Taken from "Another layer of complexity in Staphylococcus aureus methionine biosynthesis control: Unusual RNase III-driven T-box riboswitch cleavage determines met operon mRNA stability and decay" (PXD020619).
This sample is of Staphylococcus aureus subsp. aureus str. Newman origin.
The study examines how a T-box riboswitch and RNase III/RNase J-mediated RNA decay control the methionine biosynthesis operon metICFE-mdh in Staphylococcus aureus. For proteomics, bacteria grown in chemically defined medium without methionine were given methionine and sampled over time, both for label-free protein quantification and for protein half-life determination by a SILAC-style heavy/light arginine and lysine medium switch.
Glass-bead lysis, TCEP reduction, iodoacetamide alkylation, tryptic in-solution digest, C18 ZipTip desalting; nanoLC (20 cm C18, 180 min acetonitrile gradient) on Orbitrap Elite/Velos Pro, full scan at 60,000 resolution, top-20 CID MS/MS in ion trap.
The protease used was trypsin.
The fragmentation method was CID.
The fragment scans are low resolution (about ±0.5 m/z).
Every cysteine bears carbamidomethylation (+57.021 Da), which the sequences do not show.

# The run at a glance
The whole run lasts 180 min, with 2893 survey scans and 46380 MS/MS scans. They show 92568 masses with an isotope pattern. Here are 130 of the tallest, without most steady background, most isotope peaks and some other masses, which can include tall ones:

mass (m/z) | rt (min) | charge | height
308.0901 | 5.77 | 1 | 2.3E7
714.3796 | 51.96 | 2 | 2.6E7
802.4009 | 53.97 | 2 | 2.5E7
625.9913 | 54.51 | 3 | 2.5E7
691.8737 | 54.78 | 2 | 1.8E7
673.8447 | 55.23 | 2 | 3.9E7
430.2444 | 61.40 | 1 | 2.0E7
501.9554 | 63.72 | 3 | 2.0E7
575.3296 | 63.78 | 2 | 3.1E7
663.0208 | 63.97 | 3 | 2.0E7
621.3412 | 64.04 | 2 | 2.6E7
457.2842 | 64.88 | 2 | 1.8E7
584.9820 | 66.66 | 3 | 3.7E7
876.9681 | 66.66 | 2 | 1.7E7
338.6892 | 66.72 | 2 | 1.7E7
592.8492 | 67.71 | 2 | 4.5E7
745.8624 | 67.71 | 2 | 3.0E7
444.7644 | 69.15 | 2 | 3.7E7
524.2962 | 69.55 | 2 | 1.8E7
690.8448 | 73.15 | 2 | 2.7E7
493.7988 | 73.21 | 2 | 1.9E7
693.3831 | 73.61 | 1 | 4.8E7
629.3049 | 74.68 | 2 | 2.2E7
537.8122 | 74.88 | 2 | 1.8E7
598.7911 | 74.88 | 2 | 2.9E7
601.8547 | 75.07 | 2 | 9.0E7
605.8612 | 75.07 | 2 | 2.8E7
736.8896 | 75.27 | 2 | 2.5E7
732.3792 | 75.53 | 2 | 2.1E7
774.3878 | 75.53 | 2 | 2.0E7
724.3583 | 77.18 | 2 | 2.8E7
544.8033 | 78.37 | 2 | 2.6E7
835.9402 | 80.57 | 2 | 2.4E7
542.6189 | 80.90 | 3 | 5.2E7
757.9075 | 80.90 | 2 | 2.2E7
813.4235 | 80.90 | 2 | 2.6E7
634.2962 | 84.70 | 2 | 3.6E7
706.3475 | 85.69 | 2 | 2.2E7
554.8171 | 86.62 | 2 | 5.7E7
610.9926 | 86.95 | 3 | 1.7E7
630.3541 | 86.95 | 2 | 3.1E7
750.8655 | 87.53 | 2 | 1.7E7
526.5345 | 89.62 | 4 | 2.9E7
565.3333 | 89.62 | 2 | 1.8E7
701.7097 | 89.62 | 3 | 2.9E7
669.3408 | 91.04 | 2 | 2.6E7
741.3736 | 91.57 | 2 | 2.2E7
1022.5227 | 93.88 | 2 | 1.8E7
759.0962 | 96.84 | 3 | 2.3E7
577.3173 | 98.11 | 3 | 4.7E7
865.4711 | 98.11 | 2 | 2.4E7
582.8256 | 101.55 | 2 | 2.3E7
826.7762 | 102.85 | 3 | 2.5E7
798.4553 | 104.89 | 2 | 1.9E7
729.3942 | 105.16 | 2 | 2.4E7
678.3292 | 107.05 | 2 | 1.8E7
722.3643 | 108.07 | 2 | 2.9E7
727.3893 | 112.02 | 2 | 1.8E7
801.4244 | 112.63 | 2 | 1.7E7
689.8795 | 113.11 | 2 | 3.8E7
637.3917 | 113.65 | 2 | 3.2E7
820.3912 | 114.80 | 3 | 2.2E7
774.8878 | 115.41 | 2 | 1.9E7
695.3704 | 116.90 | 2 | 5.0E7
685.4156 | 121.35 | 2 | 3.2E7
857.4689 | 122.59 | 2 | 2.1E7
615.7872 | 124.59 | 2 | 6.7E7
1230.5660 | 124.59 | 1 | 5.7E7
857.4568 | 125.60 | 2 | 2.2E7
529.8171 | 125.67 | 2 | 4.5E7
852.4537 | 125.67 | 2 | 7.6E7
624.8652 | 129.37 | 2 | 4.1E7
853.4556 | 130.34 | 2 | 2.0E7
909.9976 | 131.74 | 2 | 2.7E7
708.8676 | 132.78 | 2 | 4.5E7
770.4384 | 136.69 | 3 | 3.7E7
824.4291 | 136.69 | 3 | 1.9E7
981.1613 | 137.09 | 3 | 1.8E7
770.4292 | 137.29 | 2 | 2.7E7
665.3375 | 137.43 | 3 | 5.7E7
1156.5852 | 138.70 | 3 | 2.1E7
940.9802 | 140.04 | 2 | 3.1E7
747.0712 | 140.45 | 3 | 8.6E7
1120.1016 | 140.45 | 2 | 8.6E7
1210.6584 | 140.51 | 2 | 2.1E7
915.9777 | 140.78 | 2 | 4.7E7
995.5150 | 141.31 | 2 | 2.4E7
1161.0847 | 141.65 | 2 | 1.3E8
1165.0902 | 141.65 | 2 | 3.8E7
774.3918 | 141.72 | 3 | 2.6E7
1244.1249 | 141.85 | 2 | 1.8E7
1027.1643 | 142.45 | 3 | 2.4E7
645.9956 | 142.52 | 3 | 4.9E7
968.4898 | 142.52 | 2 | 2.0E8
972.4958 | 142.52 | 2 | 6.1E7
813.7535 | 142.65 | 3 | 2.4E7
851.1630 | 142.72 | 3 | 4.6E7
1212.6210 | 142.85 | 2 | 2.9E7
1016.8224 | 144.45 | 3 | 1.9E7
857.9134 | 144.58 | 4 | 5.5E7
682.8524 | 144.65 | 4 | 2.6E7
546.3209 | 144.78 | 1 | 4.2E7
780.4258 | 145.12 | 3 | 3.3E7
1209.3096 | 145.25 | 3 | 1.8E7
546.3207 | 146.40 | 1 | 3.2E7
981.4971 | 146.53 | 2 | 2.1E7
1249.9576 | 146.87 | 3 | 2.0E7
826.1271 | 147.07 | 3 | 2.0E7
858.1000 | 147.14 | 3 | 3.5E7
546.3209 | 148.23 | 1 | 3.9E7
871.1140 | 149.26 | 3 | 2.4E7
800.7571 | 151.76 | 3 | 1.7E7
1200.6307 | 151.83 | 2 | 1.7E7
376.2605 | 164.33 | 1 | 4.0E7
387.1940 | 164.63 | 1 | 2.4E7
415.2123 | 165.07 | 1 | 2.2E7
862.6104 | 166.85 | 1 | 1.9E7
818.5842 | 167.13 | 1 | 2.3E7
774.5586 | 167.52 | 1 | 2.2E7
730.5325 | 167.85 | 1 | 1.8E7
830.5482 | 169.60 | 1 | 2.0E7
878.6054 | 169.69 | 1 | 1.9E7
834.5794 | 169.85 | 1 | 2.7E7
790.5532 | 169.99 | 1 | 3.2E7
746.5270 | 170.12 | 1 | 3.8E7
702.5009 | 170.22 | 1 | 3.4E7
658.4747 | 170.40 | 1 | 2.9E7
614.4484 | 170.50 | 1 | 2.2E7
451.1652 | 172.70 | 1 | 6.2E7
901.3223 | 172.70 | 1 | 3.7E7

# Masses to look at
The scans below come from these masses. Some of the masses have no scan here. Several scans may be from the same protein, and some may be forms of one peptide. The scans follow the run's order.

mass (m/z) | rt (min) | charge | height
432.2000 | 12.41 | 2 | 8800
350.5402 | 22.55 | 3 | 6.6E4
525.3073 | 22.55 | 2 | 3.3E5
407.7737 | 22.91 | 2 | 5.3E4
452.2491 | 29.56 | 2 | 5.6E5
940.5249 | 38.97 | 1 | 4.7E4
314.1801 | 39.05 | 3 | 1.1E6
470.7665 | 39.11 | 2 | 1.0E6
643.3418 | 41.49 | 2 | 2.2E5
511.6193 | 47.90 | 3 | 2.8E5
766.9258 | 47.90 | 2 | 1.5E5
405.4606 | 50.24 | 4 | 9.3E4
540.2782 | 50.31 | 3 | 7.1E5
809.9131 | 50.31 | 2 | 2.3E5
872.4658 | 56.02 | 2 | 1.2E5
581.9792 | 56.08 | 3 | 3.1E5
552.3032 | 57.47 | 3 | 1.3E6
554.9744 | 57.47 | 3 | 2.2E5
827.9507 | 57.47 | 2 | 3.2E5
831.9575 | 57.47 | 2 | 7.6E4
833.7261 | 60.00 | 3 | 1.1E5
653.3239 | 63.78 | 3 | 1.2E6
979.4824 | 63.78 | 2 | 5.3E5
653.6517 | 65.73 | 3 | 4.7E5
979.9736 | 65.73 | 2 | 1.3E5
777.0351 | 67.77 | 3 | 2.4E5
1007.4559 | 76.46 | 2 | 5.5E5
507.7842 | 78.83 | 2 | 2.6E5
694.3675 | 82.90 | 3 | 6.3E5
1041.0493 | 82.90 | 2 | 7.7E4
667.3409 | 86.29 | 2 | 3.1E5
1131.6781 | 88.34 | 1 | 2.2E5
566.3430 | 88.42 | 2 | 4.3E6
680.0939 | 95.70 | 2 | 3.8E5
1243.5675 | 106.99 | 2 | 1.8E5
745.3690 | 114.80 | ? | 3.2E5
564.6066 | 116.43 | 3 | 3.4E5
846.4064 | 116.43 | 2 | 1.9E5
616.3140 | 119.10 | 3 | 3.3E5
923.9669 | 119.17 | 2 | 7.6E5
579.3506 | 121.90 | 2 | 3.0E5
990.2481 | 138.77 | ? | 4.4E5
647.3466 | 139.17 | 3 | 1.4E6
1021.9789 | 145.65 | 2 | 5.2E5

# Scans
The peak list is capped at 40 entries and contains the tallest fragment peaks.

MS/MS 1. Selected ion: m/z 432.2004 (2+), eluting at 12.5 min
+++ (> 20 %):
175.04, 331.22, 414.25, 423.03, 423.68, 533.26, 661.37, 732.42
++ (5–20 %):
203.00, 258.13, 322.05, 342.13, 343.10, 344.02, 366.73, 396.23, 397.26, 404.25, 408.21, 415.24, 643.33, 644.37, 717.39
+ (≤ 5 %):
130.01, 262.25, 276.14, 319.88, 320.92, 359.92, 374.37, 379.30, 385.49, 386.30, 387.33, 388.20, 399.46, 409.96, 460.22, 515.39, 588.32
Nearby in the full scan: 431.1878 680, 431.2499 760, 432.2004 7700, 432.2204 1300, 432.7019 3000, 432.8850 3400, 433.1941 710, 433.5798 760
Peak assignments: 276.14: y2, 404.25: y3, 533.26: y4, 661.37: y5, 732.42: y6, 366.73: y6^2, 203.00: b2, 331.22: b3, 460.22: b4, 588.32: b5, 717.39: b6, 387.33: y3-NH3, 515.39: y4-H2O, 643.33: y5-H2O, 644.37: y5-NH3, 175.04: a2, 423.03: precursor-H2O^2
Shortlist:
* MAQEQEK, probability 99%
Source protein: Nucleoid-associated protein NWMN_0443 (NWMN_0443, A6QED3)

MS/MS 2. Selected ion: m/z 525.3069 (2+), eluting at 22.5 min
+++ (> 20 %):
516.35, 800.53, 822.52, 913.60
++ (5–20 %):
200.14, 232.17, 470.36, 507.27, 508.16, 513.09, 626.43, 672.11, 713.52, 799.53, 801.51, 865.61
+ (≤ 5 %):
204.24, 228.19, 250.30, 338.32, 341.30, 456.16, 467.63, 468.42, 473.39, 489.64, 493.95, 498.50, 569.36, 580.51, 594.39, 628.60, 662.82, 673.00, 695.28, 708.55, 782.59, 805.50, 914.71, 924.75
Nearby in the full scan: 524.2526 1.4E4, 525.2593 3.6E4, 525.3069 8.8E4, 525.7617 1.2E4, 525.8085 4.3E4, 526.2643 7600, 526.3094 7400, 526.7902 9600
Peak assignments: 470.36: y4, 569.36: y5, 626.43: y6, 713.52: y7, 800.53: y8, 913.60: y9, 250.30: b2, 580.51: b6, 865.61: b9, 782.59: y8-H2O, 708.55: a8, 516.35: precursor-H2O^2, 801.51: y8 isotope, 914.71: y9 isotope
Shortlist:
* K[+8.0142]ISSGVGVER[+10.0083], probability 99%
Source protein: Large ribosomal subunit protein bL19 (rplS, A6QGE1)

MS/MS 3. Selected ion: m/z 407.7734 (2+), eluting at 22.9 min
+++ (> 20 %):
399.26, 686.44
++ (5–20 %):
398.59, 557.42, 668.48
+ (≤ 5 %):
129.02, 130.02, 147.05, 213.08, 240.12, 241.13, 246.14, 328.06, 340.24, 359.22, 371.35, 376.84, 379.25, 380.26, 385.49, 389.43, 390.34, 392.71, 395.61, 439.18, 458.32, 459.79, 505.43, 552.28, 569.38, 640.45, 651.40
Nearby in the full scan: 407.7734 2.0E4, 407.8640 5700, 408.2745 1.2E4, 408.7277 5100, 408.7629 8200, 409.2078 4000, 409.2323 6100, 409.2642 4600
Peak assignments: 147.05: y1, 458.32: y4, 557.42: y5, 686.44: y6, 569.38: b5, 668.48: b6, 129.02: y1-H2O, 552.28: b5-NH3, 398.59: precursor-H2O^2
Shortlist:
* KEVVLVK, probability 99%
Source protein: ADP-ribose pyrophosphatase (NWMN_1407, A0A0H3K893)

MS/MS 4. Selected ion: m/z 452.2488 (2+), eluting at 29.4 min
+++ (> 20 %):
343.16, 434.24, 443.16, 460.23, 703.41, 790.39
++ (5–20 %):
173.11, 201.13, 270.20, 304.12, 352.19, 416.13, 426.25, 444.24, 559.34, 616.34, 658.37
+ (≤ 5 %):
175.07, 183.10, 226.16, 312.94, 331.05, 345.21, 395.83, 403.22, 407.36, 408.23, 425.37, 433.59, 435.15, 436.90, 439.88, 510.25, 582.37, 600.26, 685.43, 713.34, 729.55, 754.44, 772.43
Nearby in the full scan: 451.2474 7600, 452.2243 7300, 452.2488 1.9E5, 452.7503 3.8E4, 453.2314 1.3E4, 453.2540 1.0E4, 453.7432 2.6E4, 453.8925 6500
Peak assignments: 175.07: y1, 304.12: y2, 403.22: y3, 460.23: y4, 559.34: y5, 616.34: y6, 703.41: y7, 352.19: y7^2, 790.39: y8, 395.83: y8^2, 201.13: b2, 345.21: b4, 600.26: b7, 685.43: y7-H2O, 343.16: y7-H2O^2, 772.43: y8-H2O, 183.10: b2-H2O, 270.20: b3-H2O, 426.25: b5-H2O, 582.37: b7-H2O, 173.11: a2, 443.16: precursor-H2O^2
Shortlist:
* ISSGVGVER, probability 99%
Source protein: Large ribosomal subunit protein bL19 (rplS, A6QGE1)

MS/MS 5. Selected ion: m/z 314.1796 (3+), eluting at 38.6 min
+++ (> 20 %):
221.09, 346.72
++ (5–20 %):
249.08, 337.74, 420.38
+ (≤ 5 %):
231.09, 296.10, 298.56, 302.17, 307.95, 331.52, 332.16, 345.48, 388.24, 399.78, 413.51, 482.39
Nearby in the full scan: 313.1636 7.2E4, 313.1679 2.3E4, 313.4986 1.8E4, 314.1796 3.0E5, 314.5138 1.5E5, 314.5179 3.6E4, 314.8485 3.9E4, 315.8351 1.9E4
Peak assignments: 346.72: y6^2, 420.38: y7^2, 249.08: b2, 337.74: y6-H2O^2, 221.09: a2 or b4-H2O^2
Shortlist:
* TFPLHTPK, probability 99%
Source protein: Large ribosomal subunit protein bL19 (rplS, A6QGE1)

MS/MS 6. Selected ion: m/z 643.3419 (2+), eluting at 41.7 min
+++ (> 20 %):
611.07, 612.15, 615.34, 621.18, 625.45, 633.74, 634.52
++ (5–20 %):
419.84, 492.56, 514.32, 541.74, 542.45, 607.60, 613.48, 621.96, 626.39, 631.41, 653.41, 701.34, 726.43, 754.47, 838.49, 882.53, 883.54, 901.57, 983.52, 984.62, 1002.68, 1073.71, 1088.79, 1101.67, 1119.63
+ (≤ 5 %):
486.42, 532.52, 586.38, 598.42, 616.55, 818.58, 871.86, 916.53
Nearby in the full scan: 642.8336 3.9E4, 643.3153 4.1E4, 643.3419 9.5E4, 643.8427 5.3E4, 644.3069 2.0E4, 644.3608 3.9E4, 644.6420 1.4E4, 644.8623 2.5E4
Peak assignments: 532.52: y4, 1119.63: y11, 653.41: b7, 754.47: b8, 901.57: b9, 1002.68: b10, 1101.67: b11, 514.32: y4-H2O, 984.62: b10-H2O, 625.45: a7, 1073.71: a11, 634.52: precursor-H2O^2
Shortlist:
* R[+10.0083]GGGVSETFTVR[+10.0083], probability 99%
Source protein: Large ribosomal subunit protein bL19 (rplS, A6QGE1)

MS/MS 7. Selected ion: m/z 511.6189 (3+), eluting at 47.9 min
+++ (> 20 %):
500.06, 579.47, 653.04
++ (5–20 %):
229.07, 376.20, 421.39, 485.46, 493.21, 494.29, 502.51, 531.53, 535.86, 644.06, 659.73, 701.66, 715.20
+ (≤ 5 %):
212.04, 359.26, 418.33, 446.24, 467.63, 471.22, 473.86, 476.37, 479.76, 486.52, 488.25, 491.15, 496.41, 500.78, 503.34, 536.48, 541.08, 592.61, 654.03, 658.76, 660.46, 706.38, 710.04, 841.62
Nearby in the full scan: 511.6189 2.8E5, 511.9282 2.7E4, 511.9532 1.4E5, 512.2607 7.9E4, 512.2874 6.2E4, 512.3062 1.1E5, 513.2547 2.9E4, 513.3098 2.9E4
Peak assignments: 418.33: y4, 531.53: y5, 841.62: y8, 421.39: y8^2, 485.46: y9^2, 535.86: y10^2, 579.47: y11^2, 653.04: y12^2, 710.04: y13^2, 229.07: b2, 376.20: b3, 359.26: b3-NH3, 446.24: b4-NH3
Shortlist:
* NNFSTKPNVIAVTK, probability 99%
Source protein: Pyridoxal phosphate homeostasis protein (NWMN_1098, A0A0H3K8A7)

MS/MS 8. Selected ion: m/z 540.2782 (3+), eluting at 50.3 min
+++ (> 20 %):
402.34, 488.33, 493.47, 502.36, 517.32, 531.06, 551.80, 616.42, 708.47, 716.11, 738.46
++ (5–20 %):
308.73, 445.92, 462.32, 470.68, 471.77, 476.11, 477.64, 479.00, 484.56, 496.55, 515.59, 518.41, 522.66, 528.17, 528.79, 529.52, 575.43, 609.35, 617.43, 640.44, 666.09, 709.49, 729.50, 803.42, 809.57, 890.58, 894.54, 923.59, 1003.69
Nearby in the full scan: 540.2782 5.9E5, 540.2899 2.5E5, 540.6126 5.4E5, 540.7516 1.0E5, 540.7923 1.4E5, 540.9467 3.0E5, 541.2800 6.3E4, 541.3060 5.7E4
Peak assignments: 402.34: y3, 517.32: y4, 616.42: y5, 308.73: y5^2, 729.50: y6, 716.11: y12^2, 640.44: b6, 803.42: b7, 890.58: b8, 445.92: b8^2, 1003.69: b9, 502.36: b9^2, 551.80: b10^2, 609.35: b11^2, 666.09: b12^2, 493.47: b9-H2O^2, 518.41: y4 isotope, 617.43: y5 isotope
Shortlist:
* STHKGEYSLVDLNR, probability 99%
Source protein: Aspartyl/glutamyl-tRNA(Asn/Gln) amidotransferase subunit B (gatB, A6QIC7)

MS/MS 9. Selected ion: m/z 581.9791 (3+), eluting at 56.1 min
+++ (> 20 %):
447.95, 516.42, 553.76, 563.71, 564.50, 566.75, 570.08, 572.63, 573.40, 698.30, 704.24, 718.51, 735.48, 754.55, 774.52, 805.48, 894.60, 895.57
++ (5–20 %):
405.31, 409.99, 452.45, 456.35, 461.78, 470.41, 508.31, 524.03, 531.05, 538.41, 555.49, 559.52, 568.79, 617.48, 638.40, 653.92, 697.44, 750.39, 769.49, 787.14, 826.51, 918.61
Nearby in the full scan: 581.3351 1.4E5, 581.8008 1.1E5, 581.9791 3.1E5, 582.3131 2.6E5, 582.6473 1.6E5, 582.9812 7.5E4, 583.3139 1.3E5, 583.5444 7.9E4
Peak assignments: 617.48: y5, 718.51: y6, 805.48: y7, 918.61: y8, 524.03: y9^2, 698.30: b6, 826.51: b7, 470.41: b8^2, 564.50: b10^2, 555.49: b10-H2O^2
Shortlist:
* VKDNLQQISTQINDK, probability 90%
Source protein: Pyridoxal phosphate homeostasis protein (NWMN_1098, A0A0H3K8A7)

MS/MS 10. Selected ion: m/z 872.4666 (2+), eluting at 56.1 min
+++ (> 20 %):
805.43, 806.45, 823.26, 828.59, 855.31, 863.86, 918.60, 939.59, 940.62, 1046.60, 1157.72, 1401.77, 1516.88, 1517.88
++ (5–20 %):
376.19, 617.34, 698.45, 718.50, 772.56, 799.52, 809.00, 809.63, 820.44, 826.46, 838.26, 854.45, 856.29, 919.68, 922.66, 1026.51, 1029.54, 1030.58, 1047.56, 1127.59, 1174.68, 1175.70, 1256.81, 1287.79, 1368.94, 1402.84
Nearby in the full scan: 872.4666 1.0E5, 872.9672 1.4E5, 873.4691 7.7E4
The same neutral mass as scan 9, in a different charge state and at about the same time. The peaks in common include that scan's b6, b7, y5, y6, y7 and y8.
Peak assignments: 376.19: y3, 617.34: y5, 718.50: y6, 805.43: y7, 918.60: y8, 1046.60: y9, 1174.68: y10, 1287.79: y11, 1401.77: y12, 1516.88: y13, 823.26: y14^2, 698.45: b6, 826.46: b7, 939.59: b8, 1026.51: b9, 1127.59: b10, 1368.94: b12, 799.52: b14^2, 1029.54: y9-NH3, 1157.72: y10-NH3, 922.66: b8-NH3, 863.86: precursor-H2O^2, 806.45: y7 isotope, 919.68: y8 isotope, 940.62: b8 isotope, 1047.56: y9 isotope, 1175.70: y10 isotope, 1402.84: y12 isotope, 1517.88: y13 isotope
Shortlist:
* VKDNLQQISTQINDK, probability 99%
Source protein: Pyridoxal phosphate homeostasis protein (NWMN_1098, A0A0H3K8A7)

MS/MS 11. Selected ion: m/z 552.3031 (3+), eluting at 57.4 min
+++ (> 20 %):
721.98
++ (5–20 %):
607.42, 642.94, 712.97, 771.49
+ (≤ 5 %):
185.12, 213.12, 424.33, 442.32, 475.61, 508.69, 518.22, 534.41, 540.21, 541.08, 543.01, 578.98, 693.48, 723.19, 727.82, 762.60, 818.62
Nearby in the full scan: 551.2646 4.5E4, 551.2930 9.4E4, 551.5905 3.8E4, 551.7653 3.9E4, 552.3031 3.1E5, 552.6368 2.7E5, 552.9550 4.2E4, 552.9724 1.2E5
Peak assignments: 642.94: y14^2, 693.48: y15^2, 721.98: y16^2, 771.49: y17^2, 213.12: b2, 712.97: y16-H2O^2, 185.12: a2, 607.42: y13^2 or b14^2
Shortlist:
* IVGTAGGGMVAVTVTGHK, probability 90%
Source protein: Nucleoid-associated protein NWMN_0443 (NWMN_0443, A6QED3)

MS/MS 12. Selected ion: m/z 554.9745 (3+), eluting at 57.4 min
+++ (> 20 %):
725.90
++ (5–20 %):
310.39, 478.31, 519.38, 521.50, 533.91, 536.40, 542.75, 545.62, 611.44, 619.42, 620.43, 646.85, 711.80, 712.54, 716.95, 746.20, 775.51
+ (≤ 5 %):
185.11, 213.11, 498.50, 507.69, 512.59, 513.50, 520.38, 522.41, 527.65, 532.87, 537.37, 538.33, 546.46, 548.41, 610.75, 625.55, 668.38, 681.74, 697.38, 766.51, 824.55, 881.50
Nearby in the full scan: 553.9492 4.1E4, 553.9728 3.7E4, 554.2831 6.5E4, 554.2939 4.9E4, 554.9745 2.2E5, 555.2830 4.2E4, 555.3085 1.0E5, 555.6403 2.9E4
Against scan 11, the neutral mass is about 8.01 Da heavier. Shared peaks include scan 11's b2. Moved by the same mass, divided by the ion's charge: that scan's y14^2 to 646.85, y15^2 to 697.38, y16^2 to 725.90, y17^2 to 775.51.
Peak assignments: 611.44: y13^2, 646.85: y14^2, 697.38: y15^2, 725.90: y16^2, 775.51: y17^2, 213.11: b2, 716.95: y16-H2O^2, 185.11: a2
Shortlist:
* IVGTAGGGMVAVTVTGHK[+8.0142], probability 90%
Source protein: Nucleoid-associated protein NWMN_0443 (NWMN_0443, A6QED3)

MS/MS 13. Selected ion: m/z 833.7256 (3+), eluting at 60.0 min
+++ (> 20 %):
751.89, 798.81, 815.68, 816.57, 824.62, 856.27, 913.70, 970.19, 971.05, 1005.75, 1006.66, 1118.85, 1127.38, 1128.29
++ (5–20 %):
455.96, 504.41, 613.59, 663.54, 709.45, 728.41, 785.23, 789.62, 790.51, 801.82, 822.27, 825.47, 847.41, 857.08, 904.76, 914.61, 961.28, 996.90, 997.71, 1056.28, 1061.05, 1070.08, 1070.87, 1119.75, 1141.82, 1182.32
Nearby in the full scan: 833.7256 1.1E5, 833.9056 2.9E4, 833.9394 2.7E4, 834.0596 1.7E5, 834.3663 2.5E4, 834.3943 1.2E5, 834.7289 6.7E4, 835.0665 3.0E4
Peak assignments: 504.41: y5, 455.96: y8^2, 613.59: y11^2, 798.81: y14^2, 856.27: y15^2, 913.70: y16^2, 970.19: y17^2, 1005.75: y18^2, 1070.08: y19^2, 1127.38: y20^2, 751.89: y20^3, 1056.28: b18^2, 1061.05: y19-H2O^2
Shortlist:
* FVNEALDNNEQSVEDYKN[+0.9840]GKGK, probability 70%
* something unlisted, probability 30%
Source protein: Aspartyl/glutamyl-tRNA(Asn/Gln) amidotransferase subunit B (gatB, A6QIC7), if the peptide is right

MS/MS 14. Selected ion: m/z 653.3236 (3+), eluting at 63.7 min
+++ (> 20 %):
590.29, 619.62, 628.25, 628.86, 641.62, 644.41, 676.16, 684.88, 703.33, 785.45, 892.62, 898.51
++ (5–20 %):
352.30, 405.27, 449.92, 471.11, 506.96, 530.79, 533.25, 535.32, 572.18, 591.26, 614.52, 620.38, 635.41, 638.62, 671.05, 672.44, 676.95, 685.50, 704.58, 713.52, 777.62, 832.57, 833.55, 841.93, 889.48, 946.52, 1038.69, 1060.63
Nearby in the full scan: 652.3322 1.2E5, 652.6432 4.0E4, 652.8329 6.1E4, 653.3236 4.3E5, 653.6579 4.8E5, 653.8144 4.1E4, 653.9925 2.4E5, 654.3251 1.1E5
Peak assignments: 405.27: y3, 533.25: y4, 590.29: y5, 703.33: y6, 352.30: y6^2, 832.57: y7, 889.48: y8, 946.52: y9, 1060.63: y10, 530.79: y10^2, 672.44: b5, 785.45: b6, 898.51: b7, 449.92: b7^2, 506.96: b8^2, 535.32: b9^2, 628.25: b11^2, 684.88: b12^2, 713.52: b13^2, 777.62: b14^2, 841.93: b15^2, 892.62: b16^2 or y16-H2O^2, 591.26: y5 isotope
Shortlist:
* RQEEELLNGGEIGQETR, probability 99%
Source protein: Aspartyl/glutamyl-tRNA(Asn/Gln) amidotransferase subunit B (gatB, A6QIC7)

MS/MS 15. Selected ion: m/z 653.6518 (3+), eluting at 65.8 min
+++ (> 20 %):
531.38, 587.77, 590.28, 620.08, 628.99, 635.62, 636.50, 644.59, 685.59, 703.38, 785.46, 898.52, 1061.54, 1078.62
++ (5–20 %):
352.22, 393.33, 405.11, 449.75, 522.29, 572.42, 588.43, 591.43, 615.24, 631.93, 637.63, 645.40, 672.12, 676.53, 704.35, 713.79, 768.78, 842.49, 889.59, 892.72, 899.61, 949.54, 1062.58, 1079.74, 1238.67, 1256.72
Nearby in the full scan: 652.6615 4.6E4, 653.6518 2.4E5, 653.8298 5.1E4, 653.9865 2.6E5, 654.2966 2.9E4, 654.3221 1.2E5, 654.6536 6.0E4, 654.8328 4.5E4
Relative to scan 14, this peptide measures about 0.98 Da heavier. Recurring here: that scan's b7, b7^2, b13^2, y3, y5, y6, y6^2 and y8.
Peak assignments: 405.11: y3, 590.28: y5, 703.38: y6, 352.22: y6^2, 889.59: y8, 1061.54: y10, 531.38: y10^2, 587.77: y11^2, 644.59: y12^2, 785.46: b6, 393.33: b6^2, 898.52: b7, 449.75: b7^2, 1256.72: b11, 628.99: b11^2, 685.59: b12^2, 713.79: b13^2, 842.49: b15^2, 522.29: y10-H2O^2, 676.53: b12-H2O^2, 591.43: y5 isotope, 704.35: y6 isotope, 899.61: b7 isotope, 1062.58: y10 isotope
Shortlist:
* RQEEELLN[+0.9840]GGEIGQETR, probability 95%
Source protein: Aspartyl/glutamyl-tRNA(Asn/Gln) amidotransferase subunit B (gatB, A6QIC7)

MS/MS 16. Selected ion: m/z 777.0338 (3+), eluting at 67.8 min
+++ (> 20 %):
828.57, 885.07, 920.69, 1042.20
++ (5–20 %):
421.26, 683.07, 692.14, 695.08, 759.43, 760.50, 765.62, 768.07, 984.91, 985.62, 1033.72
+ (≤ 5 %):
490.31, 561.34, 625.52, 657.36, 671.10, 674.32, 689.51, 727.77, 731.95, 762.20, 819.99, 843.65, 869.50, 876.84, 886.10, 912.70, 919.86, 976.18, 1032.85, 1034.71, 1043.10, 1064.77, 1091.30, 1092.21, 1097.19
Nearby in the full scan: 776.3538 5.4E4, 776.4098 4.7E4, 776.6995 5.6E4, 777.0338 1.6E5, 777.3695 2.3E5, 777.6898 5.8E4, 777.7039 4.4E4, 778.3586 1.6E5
Peak assignments: 625.52: y5, 869.50: y7, 828.57: y14^2, 885.07: y15^2, 920.69: y16^2, 984.91: y17^2, 1042.20: y18^2, 695.08: y18^3, 490.31: b4, 561.34: b5, 674.32: b6
Shortlist:
* FVNEALDNNEQSVEDYK[+8.0142]NGK[+8.0142], probability 90%
Source protein: Aspartyl/glutamyl-tRNA(Asn/Gln) amidotransferase subunit B (gatB, A6QIC7)

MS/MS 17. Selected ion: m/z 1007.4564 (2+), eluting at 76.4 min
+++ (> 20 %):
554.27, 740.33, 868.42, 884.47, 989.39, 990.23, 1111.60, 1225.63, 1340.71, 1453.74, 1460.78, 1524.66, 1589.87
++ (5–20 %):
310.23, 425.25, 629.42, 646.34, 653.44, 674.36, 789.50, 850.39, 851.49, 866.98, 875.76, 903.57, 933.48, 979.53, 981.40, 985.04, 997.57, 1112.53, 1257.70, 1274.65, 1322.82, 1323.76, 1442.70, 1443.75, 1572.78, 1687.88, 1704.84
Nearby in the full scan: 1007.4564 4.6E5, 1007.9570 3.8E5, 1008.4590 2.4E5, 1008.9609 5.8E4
Against scan 16, this peptide measures about 315.18 Da lighter. Shared peaks include scan 16's b6. Shifted by that mass, divided by the ion's charge: scan 16's y5 to 310.23 (y2 here), y7 to 554.27 (y4 here), y18^2 to 884.47 (y15^2 here).
Peak assignments: 310.23: y2, 425.25: y3, 554.27: y4, 653.44: y5, 740.33: y6, 868.42: y7, 997.57: y8, 1111.60: y9, 1225.63: y10, 1340.71: y11, 1453.74: y12, 1524.66: y13, 884.47: y15^2, 674.36: b6, 789.50: b7, 903.57: b8, 1274.65: b11, 1460.78: b13, 1589.87: b14, 1704.84: b15, 850.39: y7-H2O, 851.49: y7-NH3, 979.53: y8-H2O, 1257.70: b11-NH3, 1442.70: b13-H2O, 1443.75: b13-NH3, 1572.78: b14-NH3, 1687.88: b15-NH3, 1112.53: y9 isotope
Shortlist:
* FVNEALDNNEQSVEDYK, probability 99%
Source protein: Aspartyl/glutamyl-tRNA(Asn/Gln) amidotransferase subunit B (gatB, A6QIC7)

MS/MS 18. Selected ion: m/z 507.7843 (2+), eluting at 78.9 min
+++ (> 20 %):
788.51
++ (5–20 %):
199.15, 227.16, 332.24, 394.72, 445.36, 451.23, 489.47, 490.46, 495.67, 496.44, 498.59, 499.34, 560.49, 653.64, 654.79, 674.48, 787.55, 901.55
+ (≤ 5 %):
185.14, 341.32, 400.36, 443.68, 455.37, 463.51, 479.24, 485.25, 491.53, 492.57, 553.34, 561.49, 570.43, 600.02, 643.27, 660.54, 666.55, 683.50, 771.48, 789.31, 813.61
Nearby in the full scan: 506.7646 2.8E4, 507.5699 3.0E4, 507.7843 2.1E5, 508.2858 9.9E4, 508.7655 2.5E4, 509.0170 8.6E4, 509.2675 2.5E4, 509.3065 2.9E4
Peak assignments: 185.14: y1, 332.24: y2, 445.36: y3, 560.49: y4, 674.48: y5, 788.51: y6, 901.55: y7, 451.23: y7^2, 227.16: b2, 341.32: b3, 455.37: b4, 570.43: b5, 683.50: b6, 771.48: y6-NH3, 553.34: b5-NH3, 666.55: b6-NH3, 813.61: b7-NH3, 199.15: a2, 498.59: precursor-H2O^2, 561.49: y4 isotope
Shortlist:
* LLNNDIFR[+10.0083], probability 99%
Source protein: Biotin carboxylase (accC, A0A0H3JRR2)

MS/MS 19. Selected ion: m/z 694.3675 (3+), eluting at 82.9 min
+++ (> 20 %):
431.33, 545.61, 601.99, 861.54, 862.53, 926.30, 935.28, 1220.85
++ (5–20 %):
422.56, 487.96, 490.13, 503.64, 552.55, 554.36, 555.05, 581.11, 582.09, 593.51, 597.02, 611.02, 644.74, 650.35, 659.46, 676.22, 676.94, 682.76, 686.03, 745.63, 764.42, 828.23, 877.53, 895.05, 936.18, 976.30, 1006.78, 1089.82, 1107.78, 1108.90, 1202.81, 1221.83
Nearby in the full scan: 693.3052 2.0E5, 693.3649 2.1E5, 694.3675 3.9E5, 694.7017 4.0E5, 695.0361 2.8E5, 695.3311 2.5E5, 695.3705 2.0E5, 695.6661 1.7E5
Peak assignments: 593.51: y5, 650.35: y6, 764.42: y7, 861.54: y8, 431.33: y8^2, 487.96: y9^2, 828.23: y15^2, 552.55: y15^3, 877.53: y16^2, 935.28: y17^2, 1006.78: b9, 1107.78: b10, 554.36: b10^2, 1220.85: b11, 611.02: b11^2, 659.46: b12^2, 926.30: y17-H2O^2, 1089.82: b10-H2O, 545.61: b10-H2O^2, 1202.81: b11-H2O, 601.99: b11-H2O^2, 862.53: y8 isotope, 1108.90: b10 isotope, 1221.83: b11 isotope
Shortlist:
* IVDVEIHTVTLPNGETSTR, probability 99%
Source protein: ADP-ribose pyrophosphatase (NWMN_1407, A0A0H3K893)

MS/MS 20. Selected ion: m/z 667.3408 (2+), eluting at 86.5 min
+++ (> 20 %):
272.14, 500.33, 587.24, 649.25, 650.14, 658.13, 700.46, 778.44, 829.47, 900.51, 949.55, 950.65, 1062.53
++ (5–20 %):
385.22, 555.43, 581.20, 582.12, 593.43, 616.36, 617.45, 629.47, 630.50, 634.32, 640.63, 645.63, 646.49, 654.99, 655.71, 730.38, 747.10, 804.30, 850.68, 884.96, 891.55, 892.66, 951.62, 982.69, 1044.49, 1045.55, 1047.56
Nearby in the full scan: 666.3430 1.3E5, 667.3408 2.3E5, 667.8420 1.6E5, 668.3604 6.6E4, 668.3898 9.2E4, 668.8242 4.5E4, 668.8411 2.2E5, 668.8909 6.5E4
Peak assignments: 272.14: y2, 385.22: y3, 500.33: y4, 587.24: y5, 700.46: y6, 829.47: y7, 900.51: y8, 1047.56: y9, 634.32: b6, 949.55: b9, 1062.53: b10, 616.36: b6-H2O, 730.38: b7-NH3, 1044.49: b10-H2O, 658.13: precursor-H2O^2
Shortlist:
* TANFAELSDIPR, probability 99%
Source protein: Uncharacterized protein (NWMN_2250, A0A0H3KER0)

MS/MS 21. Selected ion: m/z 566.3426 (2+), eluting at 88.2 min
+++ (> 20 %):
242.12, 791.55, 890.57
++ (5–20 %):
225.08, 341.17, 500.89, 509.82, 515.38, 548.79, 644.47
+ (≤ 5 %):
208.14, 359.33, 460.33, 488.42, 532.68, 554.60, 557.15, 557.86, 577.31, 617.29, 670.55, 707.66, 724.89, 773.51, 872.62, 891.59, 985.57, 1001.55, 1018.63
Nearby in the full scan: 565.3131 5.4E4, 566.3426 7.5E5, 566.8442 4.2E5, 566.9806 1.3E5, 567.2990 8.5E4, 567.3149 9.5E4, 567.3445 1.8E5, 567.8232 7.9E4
Peak assignments: 359.33: y3, 515.38: y5, 644.47: y6, 791.55: y7, 890.57: y8, 509.82: y9^2, 242.12: b2, 341.17: b3, 985.57: b9, 500.89: y9-H2O^2, 225.08: b2-NH3, 891.59: y8 isotope
Shortlist:
* IQVFEGVVIK, probability 99%
Source protein: Large ribosomal subunit protein bL19 (rplS, A6QGE1)

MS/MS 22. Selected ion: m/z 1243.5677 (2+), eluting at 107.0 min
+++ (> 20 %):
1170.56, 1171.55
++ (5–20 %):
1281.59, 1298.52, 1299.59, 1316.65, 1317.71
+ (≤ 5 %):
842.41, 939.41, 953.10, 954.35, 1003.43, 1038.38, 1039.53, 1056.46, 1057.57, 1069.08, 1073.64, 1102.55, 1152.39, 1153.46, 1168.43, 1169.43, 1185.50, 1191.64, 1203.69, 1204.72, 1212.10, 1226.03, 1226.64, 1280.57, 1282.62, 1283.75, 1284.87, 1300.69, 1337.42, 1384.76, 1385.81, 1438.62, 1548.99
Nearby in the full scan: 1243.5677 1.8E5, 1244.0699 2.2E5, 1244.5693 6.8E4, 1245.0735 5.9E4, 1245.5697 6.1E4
Peak assignments: 1170.56: y10, 1384.76: y12, 939.41: b8, 1102.55: b9, 1316.65: b11, 1185.50: b10-H2O, 1298.52: b11-H2O, 1171.55: y10 isotope, 1317.71: b11 isotope
Shortlist:
* IESACYTNYTIPPYYDSMVAK, probability 90%
Source protein: Biotin carboxylase (accC, A0A0H3JRR2)

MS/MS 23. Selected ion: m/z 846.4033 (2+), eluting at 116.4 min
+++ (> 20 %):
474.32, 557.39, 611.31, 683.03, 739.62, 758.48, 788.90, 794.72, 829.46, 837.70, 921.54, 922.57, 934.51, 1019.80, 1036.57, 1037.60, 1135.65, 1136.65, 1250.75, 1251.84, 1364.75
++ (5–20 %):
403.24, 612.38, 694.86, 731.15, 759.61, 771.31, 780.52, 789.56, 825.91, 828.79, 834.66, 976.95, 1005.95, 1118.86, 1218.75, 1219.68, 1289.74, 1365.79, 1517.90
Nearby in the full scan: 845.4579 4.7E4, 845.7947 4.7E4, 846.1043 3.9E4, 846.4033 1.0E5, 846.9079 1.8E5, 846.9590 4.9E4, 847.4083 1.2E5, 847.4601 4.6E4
Peak assignments: 403.24: y3, 474.32: y4, 611.31: y5, 758.48: y6, 921.54: y7, 1036.57: y8, 1135.65: y9, 1250.75: y10, 1364.75: y11, 683.03: y11^2, 739.62: y12^2, 788.90: y13^2, 557.39: b5, 771.31: b7, 934.51: b8, 1218.75: b10, 1289.74: b11, 1517.90: b13, 837.70: precursor-H2O^2, 612.38: y5 isotope, 759.61: y6 isotope, 922.57: y7 isotope, 1037.60: y8 isotope, 1136.65: y9 isotope, 1219.68: b10 isotope, 1251.84: y10 isotope, 1365.79: y11 isotope
Shortlist:
* DVINDVDYFHALDR, probability 99%
Source protein: Pyridoxal phosphate homeostasis protein (NWMN_1098, A0A0H3K8A7)

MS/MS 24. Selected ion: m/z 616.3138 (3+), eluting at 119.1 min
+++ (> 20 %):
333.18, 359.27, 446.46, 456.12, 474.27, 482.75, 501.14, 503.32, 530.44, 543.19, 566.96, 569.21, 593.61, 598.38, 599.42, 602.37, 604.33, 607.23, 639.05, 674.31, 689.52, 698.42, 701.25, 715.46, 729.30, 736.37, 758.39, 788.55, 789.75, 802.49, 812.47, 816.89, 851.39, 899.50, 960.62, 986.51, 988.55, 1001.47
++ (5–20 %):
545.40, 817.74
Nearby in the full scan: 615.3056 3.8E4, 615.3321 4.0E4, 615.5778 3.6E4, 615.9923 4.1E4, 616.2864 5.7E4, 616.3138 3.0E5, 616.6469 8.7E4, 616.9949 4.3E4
Peak assignments: 545.40: y4, 674.31: y5, 788.55: y6, 1001.47: y9, 501.14: y9^2, 566.96: y10^2, 816.89: y14^2, 602.37: b5, 715.46: b6, 960.62: b9, 530.44: b10^2, 698.42: b6-NH3, 789.75: y6 isotope
Shortlist:
* LTSNWLMGGVNEYLNK[+8.0142], probability 99%
Source protein: Aspartyl/glutamyl-tRNA(Asn/Gln) amidotransferase subunit B (gatB, A6QIC7)

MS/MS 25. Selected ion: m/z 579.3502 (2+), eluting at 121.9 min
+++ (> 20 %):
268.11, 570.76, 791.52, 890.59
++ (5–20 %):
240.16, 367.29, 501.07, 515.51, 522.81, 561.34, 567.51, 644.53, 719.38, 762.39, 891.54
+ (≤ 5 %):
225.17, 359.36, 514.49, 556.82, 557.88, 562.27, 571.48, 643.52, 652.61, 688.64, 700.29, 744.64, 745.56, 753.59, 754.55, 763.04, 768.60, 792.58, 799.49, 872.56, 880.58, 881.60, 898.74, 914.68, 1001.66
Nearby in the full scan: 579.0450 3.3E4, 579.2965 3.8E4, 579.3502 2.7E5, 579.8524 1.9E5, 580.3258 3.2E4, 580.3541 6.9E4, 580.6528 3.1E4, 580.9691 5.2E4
Relative to scan 21, the neutral mass is about 26.02 Da heavier. The peaks in common include that scan's y3, y5, y6, y7 and y8. Moved by the same mass: that scan's b2 to 268.11, b3 to 367.29.
Peak assignments: 359.36: y3, 515.51: y5, 644.53: y6, 791.52: y7, 890.59: y8, 268.11: b2, 367.29: b3, 514.49: b4, 643.52: b5, 700.29: b6, 799.49: b7, 898.74: b8, 872.56: y8-H2O, 1001.66: y9-NH3, 501.07: y9-H2O^2, 880.58: b8-H2O, 881.60: b8-NH3, 240.16: a2, 570.76: precursor-H2O^2, 792.58: y7 isotope, 891.54: y8 isotope
Shortlist:
* [+26.0157]-IQVFEGVVIK, probability 70%
* something unlisted, probability 30%
Source protein: Large ribosomal subunit protein bL19 (rplS, A6QGE1), if the peptide is right

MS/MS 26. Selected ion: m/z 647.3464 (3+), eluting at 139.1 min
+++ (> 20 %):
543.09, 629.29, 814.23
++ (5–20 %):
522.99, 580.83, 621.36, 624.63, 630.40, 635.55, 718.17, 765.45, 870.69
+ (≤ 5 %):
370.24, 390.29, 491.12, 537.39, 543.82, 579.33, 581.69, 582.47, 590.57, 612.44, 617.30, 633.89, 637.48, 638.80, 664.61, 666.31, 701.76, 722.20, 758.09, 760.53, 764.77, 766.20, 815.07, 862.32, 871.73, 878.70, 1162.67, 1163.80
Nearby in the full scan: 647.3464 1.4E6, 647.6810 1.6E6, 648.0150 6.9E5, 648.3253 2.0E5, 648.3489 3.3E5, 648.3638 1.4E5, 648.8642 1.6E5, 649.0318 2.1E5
Peak assignments: 390.29: y3, 760.53: y7, 522.99: y9^2, 579.33: y10^2, 664.61: y12^2, 722.20: y13^2, 814.23: y15^2, 543.09: y15^3, 870.69: y16^2, 580.83: y16^3, 666.31: b7-H2O, 1162.67: b11-H2O, 629.29: y6-H2O or y11^2, 765.45: y14^2 or b8-H2O, 1163.80: b11-H2O isotope
Shortlist:
* EALPSDAVIHFIGSLQSR, probability 99%
Source protein: Pyridoxal phosphate homeostasis protein (NWMN_1098, A0A0H3K8A7)

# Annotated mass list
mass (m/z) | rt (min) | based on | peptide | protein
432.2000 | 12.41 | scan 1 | MAQEQEK | NWMN_0443
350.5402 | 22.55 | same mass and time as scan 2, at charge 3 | K[+8.0142]ISSGVGVER[+10.0083] | rplS
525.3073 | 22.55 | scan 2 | K[+8.0142]ISSGVGVER[+10.0083] | rplS
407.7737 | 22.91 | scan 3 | KEVVLVK | ADP-ribose pyrophosphatase (A0A0H3K893)
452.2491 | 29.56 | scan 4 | ISSGVGVER | rplS
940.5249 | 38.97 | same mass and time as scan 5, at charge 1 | TFPLHTPK | rplS
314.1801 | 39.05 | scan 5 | TFPLHTPK | rplS
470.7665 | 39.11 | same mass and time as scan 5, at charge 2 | TFPLHTPK | rplS
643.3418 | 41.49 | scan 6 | R[+10.0083]GGGVSETFTVR[+10.0083] | rplS
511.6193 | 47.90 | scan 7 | NNFSTKPNVIAVTK | Pyridoxal phosphate homeostasis protein (A0A0H3K8A7)
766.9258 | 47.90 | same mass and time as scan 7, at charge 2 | NNFSTKPNVIAVTK | Pyridoxal phosphate homeostasis protein (A0A0H3K8A7)
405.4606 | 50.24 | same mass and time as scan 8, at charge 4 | STHKGEYSLVDLNR | gatB
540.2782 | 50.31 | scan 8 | STHKGEYSLVDLNR | gatB
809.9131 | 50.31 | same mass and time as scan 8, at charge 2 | STHKGEYSLVDLNR | gatB
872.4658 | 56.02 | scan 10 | VKDNLQQISTQINDK | Pyridoxal phosphate homeostasis protein (A0A0H3K8A7)
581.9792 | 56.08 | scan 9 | VKDNLQQISTQINDK | Pyridoxal phosphate homeostasis protein (A0A0H3K8A7)
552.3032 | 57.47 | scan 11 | IVGTAGGGMVAVTVTGHK | NWMN_0443
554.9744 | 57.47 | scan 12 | IVGTAGGGMVAVTVTGHK[+8.0142] | NWMN_0443
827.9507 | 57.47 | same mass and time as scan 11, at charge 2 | IVGTAGGGMVAVTVTGHK | NWMN_0443
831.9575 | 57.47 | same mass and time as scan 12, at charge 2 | IVGTAGGGMVAVTVTGHK[+8.0142] | NWMN_0443
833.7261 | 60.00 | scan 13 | FVNEALDNNEQSVEDYKN[+0.9840]GKGK (uncertain) | gatB, if the peptide is right
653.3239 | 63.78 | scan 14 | RQEEELLNGGEIGQETR | gatB
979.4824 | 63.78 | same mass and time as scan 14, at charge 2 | RQEEELLNGGEIGQETR | gatB
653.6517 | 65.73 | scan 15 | RQEEELLN[+0.9840]GGEIGQETR | gatB
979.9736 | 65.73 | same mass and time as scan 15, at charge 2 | RQEEELLN[+0.9840]GGEIGQETR | gatB
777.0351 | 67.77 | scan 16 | FVNEALDNNEQSVEDYK[+8.0142]NGK[+8.0142] | gatB
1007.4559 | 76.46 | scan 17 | FVNEALDNNEQSVEDYK | gatB
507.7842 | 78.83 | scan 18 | LLNNDIFR[+10.0083] | accC
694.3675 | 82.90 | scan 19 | IVDVEIHTVTLPNGETSTR | ADP-ribose pyrophosphatase (A0A0H3K893)
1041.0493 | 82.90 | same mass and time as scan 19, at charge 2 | IVDVEIHTVTLPNGETSTR | ADP-ribose pyrophosphatase (A0A0H3K893)
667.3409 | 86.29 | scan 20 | TANFAELSDIPR | Uncharacterized protein (A0A0H3KER0)
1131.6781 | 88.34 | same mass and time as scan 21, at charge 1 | IQVFEGVVIK | rplS
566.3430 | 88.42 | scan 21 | IQVFEGVVIK | rplS
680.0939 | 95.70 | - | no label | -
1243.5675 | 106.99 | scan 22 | IESACYTNYTIPPYYDSMVAK | accC
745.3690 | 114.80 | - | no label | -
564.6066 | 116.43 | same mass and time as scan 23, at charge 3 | DVINDVDYFHALDR | Pyridoxal phosphate homeostasis protein (A0A0H3K8A7)
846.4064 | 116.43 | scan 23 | DVINDVDYFHALDR | Pyridoxal phosphate homeostasis protein (A0A0H3K8A7)
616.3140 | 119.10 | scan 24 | LTSNWLMGGVNEYLNK[+8.0142] | gatB
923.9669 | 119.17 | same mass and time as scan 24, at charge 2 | LTSNWLMGGVNEYLNK[+8.0142] | gatB
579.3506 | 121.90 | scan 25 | [+26.0157]-IQVFEGVVIK (uncertain) | rplS, if the peptide is right
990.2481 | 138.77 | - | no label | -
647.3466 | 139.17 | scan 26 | EALPSDAVIHFIGSLQSR | Pyridoxal phosphate homeostasis protein (A0A0H3K8A7)
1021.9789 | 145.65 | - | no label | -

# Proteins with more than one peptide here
- Scans 1, 11 and 12: 2 peptides of Nucleoid-associated protein NWMN_0443 (NWMN_0443, A6QED3). These scans cover residues 21-27 and 33-50 of its 105 residues.
- Scans 2, 4, 5, 6 and 21: 5 peptides of Large ribosomal subunit protein bL19 (rplS, A6QGE1). These scans cover residues 42-51 and 53-82 of its 116 residues. Scan 25 may belong here too.
- Scans 3 and 19: 2 peptides of ADP-ribose pyrophosphatase (NWMN_1407, A0A0H3K893). These scans cover residues 18-36 and 54-60 of its 180 residues.
- Scans 7, 9, 10, 23 and 26: 4 peptides of Pyridoxal phosphate homeostasis protein (NWMN_1098, A0A0H3K8A7). These scans cover residues 3-17, 21-34, 65-82 and 86-99 of its 224 residues.
- Scans 8, 14, 15, 16, 17 and 24: 5 peptides of Aspartyl/glutamyl-tRNA(Asn/Gln) amidotransferase subunit B (gatB, A6QIC7). These scans cover residues 130-143, 230-246, 339-354 and 421-440 of its 475 residues. Scan 13 may belong here too.
- Scans 18 and 22: 2 peptides of Biotin carboxylase (accC, A0A0H3JRR2). These scans cover residues 368-388 and 425-432 of its 451 residues.